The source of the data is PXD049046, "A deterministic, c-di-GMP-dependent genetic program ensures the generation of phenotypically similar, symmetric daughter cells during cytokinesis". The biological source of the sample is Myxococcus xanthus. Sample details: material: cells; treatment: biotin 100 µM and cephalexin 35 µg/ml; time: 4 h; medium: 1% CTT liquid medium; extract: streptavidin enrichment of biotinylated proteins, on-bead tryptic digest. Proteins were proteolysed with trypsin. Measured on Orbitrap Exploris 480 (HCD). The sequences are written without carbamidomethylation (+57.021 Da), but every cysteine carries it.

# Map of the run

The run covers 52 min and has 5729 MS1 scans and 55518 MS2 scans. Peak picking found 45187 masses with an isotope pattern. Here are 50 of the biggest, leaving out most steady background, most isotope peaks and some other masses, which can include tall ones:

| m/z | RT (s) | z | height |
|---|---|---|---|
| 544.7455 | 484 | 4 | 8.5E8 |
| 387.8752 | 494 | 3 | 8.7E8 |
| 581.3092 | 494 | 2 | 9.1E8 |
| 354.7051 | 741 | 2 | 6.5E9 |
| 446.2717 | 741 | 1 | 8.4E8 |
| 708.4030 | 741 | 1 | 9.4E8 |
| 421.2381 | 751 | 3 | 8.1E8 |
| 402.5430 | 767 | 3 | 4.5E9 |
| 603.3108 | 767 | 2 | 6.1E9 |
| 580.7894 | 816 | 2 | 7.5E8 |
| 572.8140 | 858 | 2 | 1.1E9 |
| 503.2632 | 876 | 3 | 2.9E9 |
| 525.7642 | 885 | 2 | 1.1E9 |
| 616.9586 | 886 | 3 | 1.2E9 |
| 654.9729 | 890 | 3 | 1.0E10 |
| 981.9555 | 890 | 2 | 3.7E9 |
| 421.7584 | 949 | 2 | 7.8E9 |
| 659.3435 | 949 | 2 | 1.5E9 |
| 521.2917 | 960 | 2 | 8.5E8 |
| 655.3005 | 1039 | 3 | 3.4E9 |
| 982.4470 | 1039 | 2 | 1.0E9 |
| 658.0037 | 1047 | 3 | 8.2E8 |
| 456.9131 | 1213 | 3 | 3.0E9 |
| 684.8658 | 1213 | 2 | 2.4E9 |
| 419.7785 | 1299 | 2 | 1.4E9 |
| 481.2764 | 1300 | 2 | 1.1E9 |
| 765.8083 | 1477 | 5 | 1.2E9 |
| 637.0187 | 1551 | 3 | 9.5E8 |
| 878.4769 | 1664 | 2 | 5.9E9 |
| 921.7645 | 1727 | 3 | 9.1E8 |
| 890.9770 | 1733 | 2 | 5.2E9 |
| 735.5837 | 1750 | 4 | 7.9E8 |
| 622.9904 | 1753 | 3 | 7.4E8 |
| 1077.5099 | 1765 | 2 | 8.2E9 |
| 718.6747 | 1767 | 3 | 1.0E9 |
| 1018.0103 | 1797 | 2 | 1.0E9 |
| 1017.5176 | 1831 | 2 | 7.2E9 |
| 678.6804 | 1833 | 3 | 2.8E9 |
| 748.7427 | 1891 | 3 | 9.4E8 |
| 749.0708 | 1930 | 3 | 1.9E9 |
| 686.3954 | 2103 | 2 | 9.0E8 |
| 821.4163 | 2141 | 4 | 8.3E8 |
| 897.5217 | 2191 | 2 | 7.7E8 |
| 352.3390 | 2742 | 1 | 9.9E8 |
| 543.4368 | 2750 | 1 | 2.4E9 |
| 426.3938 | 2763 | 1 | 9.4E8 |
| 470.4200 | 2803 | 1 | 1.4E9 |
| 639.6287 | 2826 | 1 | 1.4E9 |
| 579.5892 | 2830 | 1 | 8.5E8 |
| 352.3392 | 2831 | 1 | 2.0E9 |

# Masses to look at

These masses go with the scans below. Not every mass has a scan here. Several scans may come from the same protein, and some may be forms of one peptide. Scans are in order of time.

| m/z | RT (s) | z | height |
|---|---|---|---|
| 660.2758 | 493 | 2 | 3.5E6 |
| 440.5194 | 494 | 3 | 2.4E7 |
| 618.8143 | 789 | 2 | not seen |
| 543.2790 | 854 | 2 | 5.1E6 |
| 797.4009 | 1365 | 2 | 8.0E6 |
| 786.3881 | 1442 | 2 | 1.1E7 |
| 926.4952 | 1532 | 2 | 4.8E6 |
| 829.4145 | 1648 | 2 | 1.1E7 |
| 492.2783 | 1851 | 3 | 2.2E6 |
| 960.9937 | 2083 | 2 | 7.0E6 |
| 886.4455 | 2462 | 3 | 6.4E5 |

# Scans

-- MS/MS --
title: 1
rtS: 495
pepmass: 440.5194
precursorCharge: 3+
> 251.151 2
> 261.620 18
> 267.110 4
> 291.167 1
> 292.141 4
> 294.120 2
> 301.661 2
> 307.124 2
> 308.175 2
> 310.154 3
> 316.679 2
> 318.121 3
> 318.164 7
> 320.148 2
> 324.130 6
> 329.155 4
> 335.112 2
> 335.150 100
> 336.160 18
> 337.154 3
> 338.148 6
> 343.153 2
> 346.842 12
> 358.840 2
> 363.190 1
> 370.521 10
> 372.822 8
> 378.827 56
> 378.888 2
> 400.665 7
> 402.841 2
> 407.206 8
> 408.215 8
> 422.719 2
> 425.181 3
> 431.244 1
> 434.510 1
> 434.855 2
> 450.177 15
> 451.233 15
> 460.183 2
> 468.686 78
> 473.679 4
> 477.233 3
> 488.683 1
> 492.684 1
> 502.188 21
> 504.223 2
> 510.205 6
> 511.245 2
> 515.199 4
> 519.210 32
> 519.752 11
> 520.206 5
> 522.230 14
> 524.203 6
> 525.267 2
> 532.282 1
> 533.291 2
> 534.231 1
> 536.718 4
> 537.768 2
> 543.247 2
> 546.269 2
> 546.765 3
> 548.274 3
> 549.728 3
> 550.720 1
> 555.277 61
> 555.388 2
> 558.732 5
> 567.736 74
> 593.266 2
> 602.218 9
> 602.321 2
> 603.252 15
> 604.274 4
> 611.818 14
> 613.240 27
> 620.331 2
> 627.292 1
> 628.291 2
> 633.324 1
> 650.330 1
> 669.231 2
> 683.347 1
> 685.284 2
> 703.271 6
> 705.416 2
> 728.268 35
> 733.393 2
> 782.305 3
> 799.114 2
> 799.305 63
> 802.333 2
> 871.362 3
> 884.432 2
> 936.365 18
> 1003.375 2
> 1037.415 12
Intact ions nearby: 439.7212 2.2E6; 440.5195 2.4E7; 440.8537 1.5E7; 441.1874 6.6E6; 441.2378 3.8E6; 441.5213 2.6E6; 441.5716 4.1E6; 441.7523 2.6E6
Plausible peptides:
1) GGAPTHADYDCR | firm, 99%
Peak identities:
int(THA-H2O)	292.141
y4++	307.124
int(THA)	310.154
y2-NH3+	318.121
int(HAD)	324.130
y2+	335.150
y9+++	378.827
int(APTH)	407.206
int(THAD)	425.181
y3+	450.177
y7++	468.686
y8-H2O++	510.205
y8++	519.210
int(PTHAD)	522.230
y9-H2O++	558.732
y9++	567.736
y10++	603.252
y4+	613.240
y5+	728.268
y6+	799.305
y7+	936.365
y8+	1037.415

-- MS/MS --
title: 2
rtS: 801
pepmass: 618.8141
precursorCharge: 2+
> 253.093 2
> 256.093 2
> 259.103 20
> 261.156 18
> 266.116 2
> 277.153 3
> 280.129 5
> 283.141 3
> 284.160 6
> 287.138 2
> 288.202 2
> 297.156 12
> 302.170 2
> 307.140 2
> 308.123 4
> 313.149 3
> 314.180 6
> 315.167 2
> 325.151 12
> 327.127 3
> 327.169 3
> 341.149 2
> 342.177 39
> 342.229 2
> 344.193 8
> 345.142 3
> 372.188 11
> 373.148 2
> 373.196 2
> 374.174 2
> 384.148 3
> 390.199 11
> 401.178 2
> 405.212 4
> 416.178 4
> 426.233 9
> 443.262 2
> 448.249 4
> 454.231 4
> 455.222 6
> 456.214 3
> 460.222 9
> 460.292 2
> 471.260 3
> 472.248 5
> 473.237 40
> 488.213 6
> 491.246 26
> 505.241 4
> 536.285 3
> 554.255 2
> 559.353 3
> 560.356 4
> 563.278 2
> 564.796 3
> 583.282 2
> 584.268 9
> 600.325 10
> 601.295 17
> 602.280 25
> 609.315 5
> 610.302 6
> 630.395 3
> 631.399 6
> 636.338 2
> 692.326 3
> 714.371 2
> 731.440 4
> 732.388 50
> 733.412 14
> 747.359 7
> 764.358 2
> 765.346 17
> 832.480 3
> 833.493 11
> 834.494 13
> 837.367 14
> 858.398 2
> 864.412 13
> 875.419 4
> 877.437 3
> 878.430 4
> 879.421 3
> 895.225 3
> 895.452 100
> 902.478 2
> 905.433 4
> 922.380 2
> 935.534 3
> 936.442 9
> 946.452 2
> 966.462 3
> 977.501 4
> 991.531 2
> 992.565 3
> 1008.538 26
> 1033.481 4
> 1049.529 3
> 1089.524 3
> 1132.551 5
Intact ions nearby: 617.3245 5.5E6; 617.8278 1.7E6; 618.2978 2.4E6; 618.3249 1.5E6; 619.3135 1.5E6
Plausible peptides:
1) NNIYIQTGEGK | firm, 99%
Peak identities:
int(IY)	277.153
int(QTG)	287.138
a3+	314.180
y3-H2O+	315.167
b3-NH3+	325.151
b3+	342.177
int(TGEG)	345.142
y4-H2O+	372.188
y4+	390.199
int(YIQ)	405.212
int(QTGE)	416.178
y5-H2O+	473.237
b4-NH3+	488.213
y5+	491.246
b4+	505.241
b5-NH3+	601.295
y6-NH3+	602.280
p-NH3++	610.302
y7-H2O+	714.371
y7+	732.388
y8-H2O+	877.437
y8-NH3+	878.430
y8+	895.452
y9+	1008.538

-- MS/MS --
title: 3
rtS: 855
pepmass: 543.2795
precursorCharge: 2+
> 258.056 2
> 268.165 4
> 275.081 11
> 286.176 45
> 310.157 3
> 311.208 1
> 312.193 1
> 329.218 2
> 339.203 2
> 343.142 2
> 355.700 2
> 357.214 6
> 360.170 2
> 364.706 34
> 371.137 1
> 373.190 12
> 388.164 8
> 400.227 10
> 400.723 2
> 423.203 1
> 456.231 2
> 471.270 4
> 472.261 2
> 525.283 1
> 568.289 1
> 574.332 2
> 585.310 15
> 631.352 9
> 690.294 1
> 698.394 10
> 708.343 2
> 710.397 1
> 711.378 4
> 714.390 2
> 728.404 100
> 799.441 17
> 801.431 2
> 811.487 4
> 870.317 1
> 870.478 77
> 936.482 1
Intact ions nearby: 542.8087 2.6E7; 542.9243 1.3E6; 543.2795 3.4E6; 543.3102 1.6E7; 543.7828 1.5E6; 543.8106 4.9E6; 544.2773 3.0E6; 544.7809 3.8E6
Plausible peptides:
1) CNLINAPAGR | firm, 99%
Peak identities:
b2-NH3+	258.056
b2+	275.081
a3+	360.170
b3-NH3+	371.137
b3+	388.164
y4+	400.227
y5+	471.270
y6-NH3+	568.289
y6+	585.310
y7+	698.394
Probably co-isolated: TIAAPGSQLAR, charge 2, m/z 542.81; its peaks: b3+ 286.176, b4+ 357.214, y5+ 574.332, y6+ 631.352, y7+ 728.404, y8+ 799.441, y9+ 870.478

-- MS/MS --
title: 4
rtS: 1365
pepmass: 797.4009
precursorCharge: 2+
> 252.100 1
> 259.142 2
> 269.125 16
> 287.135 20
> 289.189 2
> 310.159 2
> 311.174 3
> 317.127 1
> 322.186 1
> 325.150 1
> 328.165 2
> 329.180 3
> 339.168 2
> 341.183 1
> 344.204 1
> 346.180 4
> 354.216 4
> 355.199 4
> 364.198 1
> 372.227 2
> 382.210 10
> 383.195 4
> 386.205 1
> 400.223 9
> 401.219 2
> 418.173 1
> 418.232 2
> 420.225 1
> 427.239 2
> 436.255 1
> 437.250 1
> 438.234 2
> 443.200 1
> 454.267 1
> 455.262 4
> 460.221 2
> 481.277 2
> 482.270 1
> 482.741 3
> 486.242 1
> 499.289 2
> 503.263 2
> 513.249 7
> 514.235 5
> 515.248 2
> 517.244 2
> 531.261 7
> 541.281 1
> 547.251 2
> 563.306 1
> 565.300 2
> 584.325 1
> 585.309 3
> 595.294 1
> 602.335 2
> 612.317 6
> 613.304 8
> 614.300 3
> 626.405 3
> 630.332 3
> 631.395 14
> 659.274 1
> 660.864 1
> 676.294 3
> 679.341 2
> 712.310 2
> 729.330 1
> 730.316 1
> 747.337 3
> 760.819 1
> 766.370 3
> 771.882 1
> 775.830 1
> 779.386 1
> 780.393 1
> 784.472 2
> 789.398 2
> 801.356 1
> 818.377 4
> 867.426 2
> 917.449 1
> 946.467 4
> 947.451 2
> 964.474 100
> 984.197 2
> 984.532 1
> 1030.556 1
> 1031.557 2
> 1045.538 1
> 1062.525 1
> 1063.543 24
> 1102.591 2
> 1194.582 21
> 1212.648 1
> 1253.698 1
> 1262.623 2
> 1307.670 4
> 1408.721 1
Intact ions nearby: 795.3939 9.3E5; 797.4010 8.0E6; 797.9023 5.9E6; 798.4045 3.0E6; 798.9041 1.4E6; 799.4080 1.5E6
Plausible peptides:
1) ANTLMVPTSNFEAAK | firm, 99%
Peak identities:
a3+	259.142
b3-H2O+	269.125
b3+	287.135
y3+	289.189
int(NTL-H2O)	311.174
int(NTL)	329.180
int(LMV)	344.204
int(TLM)	346.180
a4+	372.227
b4-H2O+	382.210
b4-NH3+	383.195
b4+	400.223
y4+	418.232
int(NTLM)	460.221
y9++	482.741
a5+	503.263
b5-H2O+	513.249
b5-NH3+	514.235
b5+	531.261
int(PTSNF)	547.251
y5+	565.300
a6+	602.335
b6-H2O+	612.317
b6-NH3+	613.304
b6+	630.332
int(PTSNFE)	676.294
y6+	679.341
y7+	766.370
y8+	867.426
y9-H2O+	946.467
y9-NH3+	947.451
y9+	964.474
y10-H2O+	1045.538
y10+	1063.543
y11+	1194.582
y12+	1307.670
y13+	1408.721

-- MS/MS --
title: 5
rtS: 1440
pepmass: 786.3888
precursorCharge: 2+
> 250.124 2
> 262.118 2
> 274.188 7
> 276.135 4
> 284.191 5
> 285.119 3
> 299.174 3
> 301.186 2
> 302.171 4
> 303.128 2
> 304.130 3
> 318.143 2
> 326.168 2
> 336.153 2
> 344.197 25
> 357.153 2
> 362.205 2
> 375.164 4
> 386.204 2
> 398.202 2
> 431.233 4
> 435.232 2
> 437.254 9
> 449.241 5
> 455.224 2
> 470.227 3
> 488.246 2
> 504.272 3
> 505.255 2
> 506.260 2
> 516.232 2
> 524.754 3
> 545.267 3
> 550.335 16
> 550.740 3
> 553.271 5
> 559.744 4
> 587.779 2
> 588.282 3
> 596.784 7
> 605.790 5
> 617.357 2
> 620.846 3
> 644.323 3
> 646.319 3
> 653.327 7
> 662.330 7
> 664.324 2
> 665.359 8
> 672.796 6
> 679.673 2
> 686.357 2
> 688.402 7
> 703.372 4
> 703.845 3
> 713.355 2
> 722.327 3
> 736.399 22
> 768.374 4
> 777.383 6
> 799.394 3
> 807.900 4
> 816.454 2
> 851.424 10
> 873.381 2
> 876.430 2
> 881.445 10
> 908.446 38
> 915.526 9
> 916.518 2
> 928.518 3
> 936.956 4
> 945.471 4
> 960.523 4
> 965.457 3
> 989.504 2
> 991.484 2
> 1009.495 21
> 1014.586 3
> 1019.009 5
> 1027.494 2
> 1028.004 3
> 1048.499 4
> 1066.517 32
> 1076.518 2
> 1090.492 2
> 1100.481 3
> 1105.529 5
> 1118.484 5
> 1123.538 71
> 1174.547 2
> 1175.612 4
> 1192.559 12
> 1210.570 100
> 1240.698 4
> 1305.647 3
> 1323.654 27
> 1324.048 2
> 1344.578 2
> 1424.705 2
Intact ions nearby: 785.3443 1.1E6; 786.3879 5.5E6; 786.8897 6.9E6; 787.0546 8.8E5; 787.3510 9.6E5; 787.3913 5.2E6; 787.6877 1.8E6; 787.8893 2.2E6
Plausible peptides:
1) FTLSGGTGDADLYVR | firm, 99%
Peak identities:
y2+	274.188
int(TLS)	302.171
int(SGGT)	303.128
b3-H2O+	344.197
b3+	362.205
b4-H2O+	431.233
y3+	437.254
b4+	449.241
b5-H2O+	488.246
y9++	505.255
b5+	506.260
y10-H2O++	524.754
b6-H2O+	545.267
y4+	550.335
y11-H2O++	553.271
y12-H2O++	596.784
y12++	605.790
b7-H2O+	646.319
y13-H2O++	653.327
y13++	662.330
b7+	664.324
y5+	665.359
y14-H2O++	703.845
y6+	736.399
p-H2O++	777.383
y7+	851.424
y8+	908.446
y9-H2O+	991.484
y9+	1009.495
y10-H2O+	1048.499
y10+	1066.517
y11-H2O+	1105.529
y11+	1123.538
y12-H2O+	1192.559
y12+	1210.570
y13-H2O+	1305.647
y13+	1323.654
y14+	1424.705
Probably co-isolated: FRTHESDTGSPEVQVALLSER, charge 3, m/z 786.73; its peaks: y6+ 688.402, b7+ 873.381, y8+ 915.526, b10+ 1118.484, b12+ 1344.578

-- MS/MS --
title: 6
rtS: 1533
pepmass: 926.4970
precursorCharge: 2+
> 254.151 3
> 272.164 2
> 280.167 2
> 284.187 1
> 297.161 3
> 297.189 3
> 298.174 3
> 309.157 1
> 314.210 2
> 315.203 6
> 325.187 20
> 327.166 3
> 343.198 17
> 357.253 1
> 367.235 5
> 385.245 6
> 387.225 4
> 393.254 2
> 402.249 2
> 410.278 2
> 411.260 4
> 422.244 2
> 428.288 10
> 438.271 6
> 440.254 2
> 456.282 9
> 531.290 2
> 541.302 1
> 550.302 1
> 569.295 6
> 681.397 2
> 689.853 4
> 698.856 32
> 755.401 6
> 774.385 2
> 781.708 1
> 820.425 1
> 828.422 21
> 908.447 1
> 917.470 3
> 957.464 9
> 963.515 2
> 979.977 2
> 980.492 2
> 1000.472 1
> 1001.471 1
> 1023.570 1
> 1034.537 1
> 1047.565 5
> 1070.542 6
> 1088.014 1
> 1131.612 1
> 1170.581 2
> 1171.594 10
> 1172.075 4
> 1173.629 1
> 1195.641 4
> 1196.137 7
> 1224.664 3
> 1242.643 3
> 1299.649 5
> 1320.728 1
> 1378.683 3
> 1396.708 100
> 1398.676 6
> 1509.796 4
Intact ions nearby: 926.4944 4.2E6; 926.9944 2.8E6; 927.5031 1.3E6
Plausible peptides:
1) AASLLPGATLEPAEEGAVR | firm, 99%
Peak identities:
int(SLL)	314.210
a4+	315.203
b4-H2O+	325.187
int(PGAT)	327.166
b4+	343.198
int(ASLL)	385.245
y4+	402.249
int(SLLP)	411.260
a5+	428.288
b5-H2O+	438.271
int(PGATL)	440.254
b5+	456.282
y5+	531.290
int(PGATLE)	569.295
b8+	681.397
y14-H2O++	689.853
y14++	698.856
y15++	755.401
y8+	828.422
y9+	957.464
y10+	1070.542
y11+	1171.594
y12+	1242.643
y13+	1299.649
y14-H2O+	1378.683
y14+	1396.708
y15+	1509.796

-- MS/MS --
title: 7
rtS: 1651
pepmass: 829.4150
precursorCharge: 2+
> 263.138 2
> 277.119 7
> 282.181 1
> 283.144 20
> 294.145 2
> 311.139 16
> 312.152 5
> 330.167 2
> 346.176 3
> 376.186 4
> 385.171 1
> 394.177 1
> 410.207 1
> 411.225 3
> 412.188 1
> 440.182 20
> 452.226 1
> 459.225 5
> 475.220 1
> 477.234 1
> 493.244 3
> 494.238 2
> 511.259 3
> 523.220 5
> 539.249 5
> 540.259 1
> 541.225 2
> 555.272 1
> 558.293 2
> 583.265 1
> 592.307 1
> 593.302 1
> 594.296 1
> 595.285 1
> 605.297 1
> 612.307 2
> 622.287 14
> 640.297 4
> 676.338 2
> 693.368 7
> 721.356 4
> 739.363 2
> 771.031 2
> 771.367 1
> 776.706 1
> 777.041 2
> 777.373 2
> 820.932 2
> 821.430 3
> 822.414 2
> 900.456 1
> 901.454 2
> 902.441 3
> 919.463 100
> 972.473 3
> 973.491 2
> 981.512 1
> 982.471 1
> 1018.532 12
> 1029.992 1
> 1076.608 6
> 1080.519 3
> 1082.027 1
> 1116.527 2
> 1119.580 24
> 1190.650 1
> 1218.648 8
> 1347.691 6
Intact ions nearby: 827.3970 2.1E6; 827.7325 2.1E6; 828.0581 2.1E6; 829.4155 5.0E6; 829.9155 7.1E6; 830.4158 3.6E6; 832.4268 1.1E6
Plausible peptides:
1) YFEVTVPEGAYNLR | firm, 99%
Peak identities:
int(FE)	277.119
a2+	283.144
b2+	311.139
int(EVT)	330.167
int(FEV)	376.186
a3+	412.188
b3+	440.182
int(FEVT)	477.234
a4+	511.259
b4+	539.249
a5+	612.307
b5-H2O+	622.287
b5+	640.297
y6-NH3+	676.338
y6+	693.368
b6-H2O+	721.356
b6+	739.363
y7+	822.414
y8-H2O+	901.454
y8-NH3+	902.441
y8+	919.463
y9+	1018.532
y10+	1119.580
y11+	1218.648
y12+	1347.691

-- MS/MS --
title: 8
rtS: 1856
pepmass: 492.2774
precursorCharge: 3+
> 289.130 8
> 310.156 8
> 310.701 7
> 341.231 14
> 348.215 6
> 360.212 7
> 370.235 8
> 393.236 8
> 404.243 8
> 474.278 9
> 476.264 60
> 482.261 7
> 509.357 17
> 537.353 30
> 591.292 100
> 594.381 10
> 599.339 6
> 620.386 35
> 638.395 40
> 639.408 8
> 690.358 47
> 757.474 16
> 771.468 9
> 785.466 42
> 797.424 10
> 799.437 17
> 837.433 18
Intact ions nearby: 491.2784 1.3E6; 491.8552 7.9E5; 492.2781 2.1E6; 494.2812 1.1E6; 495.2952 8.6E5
Plausible peptides:
1) ARLPVTFVDGLMR | firm, 99%
Peak identities:
y2-NH3+	289.130
b6-H2O++	310.701
b3+	341.231
b7++	393.236
y4+	476.264
a5+	509.357
b5+	537.353
y5+	591.292
b6-H2O+	620.386
b6+	638.395
y6+	690.358
a7+	757.474
b7+	785.466
y7+	837.433

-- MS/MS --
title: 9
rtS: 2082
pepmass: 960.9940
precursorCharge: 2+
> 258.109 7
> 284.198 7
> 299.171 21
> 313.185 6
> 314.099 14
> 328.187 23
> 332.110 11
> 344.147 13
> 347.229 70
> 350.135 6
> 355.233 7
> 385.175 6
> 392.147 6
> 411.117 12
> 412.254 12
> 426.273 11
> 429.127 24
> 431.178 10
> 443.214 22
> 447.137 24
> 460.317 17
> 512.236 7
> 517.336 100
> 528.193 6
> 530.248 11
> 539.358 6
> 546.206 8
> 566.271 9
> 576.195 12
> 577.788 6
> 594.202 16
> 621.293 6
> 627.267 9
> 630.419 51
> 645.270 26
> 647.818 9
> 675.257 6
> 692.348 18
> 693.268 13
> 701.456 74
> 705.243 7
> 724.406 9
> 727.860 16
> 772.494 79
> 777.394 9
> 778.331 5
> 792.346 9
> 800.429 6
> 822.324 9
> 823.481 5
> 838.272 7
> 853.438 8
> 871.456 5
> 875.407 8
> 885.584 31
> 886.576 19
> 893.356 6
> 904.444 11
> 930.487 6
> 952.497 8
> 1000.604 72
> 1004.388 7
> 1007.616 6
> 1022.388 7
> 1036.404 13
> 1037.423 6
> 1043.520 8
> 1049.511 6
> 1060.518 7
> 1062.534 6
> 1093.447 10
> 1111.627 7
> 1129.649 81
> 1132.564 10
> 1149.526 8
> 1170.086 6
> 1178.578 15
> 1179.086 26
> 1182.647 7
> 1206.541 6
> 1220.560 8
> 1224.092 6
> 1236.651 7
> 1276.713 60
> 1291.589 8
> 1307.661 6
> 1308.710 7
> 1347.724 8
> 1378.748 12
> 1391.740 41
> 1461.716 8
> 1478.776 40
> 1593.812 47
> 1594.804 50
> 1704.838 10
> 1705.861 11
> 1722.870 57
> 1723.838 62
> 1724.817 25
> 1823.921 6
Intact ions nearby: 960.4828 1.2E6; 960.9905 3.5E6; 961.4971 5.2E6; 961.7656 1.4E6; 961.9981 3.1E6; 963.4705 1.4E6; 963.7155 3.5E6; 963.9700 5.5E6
Plausible peptides:
1) VVEDSDFEDLAALGIISK | firm, 99%
Peak identities:
int(LGI)	284.198
int(AALG)	313.185
int(EDS-H2O)	314.099
b3+	328.187
int(EDS)	332.110
int(VED)	344.147
y3+	347.229
int(SDF)	350.135
int(ALGI)	355.233
int(DFE)	392.147
int(VEDS)	431.178
b4+	443.214
int(EDSD)	447.137
y4+	460.317
b5-H2O+	512.236
y5+	517.336
b5+	530.248
b6-H2O+	627.267
y6+	630.419
b6+	645.270
y7+	701.456
y8+	772.494
b7+	792.346
y9+	885.584
p-NH3++	952.497
y10+	1000.604
b9+	1036.404
y11-H2O+	1111.627
y11+	1129.649
y12+	1276.713
b12+	1291.589
y13+	1391.740
y14+	1478.776
y15+	1593.812
y15+ 13C	1594.804
y16-H2O+	1704.838
y16+	1722.870
Probably co-isolated: VAQELAQLTGHPFVTAPNKFEALAANDALVQAHGALK, charge 4, m/z 961.02; its peaks: b3+ 299.171, y7+ 724.406, y8+ 823.481, y14+ 1378.748

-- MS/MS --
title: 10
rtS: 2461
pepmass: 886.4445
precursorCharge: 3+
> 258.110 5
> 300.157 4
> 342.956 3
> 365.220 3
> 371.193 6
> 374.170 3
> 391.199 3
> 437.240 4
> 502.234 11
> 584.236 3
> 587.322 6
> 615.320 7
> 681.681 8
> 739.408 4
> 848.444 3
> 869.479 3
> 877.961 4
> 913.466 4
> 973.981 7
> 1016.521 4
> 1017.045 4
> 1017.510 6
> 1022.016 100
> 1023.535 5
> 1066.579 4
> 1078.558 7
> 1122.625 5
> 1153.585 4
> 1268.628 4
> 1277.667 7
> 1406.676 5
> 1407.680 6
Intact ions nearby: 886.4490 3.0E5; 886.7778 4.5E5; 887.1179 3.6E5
Plausible peptides:
1) MLEQLPPLETVFEIDYHQLADR | tentative, 60%
2) other | tentative, 40%
Peak identities:
int(EQ)	258.110
int(LAD)	300.157
int(LEQ)	371.193
int(PPLE)	437.240
b4+	502.234
a5+	587.322
b5+	615.320
y17++	1022.016
y18++	1078.558
y11+	1406.676
y11+ 13C	1407.680

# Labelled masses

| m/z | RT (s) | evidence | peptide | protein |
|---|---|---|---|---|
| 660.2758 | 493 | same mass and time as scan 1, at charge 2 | GGAPTHADYDCR | fibA |
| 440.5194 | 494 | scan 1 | GGAPTHADYDCR | fibA |
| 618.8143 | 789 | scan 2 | NNIYIQTGEGK | fibA |
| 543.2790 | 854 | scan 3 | CNLINAPAGR | fibA |
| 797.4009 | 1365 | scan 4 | ANTLMVPTSNFEAAK | fibA |
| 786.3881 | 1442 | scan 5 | FTLSGGTGDADLYVR | fibA |
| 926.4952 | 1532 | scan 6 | AASLLPGATLEPAEEGAVR | DNA-binding transcriptional regulator (A0AAE6FWW3) |
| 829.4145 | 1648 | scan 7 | YFEVTVPEGAYNLR | fibA |
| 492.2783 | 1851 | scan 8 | ARLPVTFVDGLMR | DNA-binding transcriptional regulator (A0AAE6FWW3) |
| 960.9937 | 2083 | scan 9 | VVEDSDFEDLAALGIISK | Response regulator (A0AAE6KRG1) |
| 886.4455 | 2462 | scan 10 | MLEQLPPLETVFEIDYHQLADR (uncertain) | Response regulator (A0AAE6KRG1), if the peptide is right |

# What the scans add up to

- Scans 1, 2, 3, 4, 5 and 7: 6 peptides of Matrix-associated zinc metalloprotease FibA (fibA, Q8VQC8). These scans cover residues 475-489, 547-575, 667-677, 687-698 and 708-717 of its 744 residues.
- Scans 6 and 8: 2 peptides of DNA-binding transcriptional regulator (BHS09_06705, A0AAE6FWW3). These scans cover residues 268-299 of its 340 residues.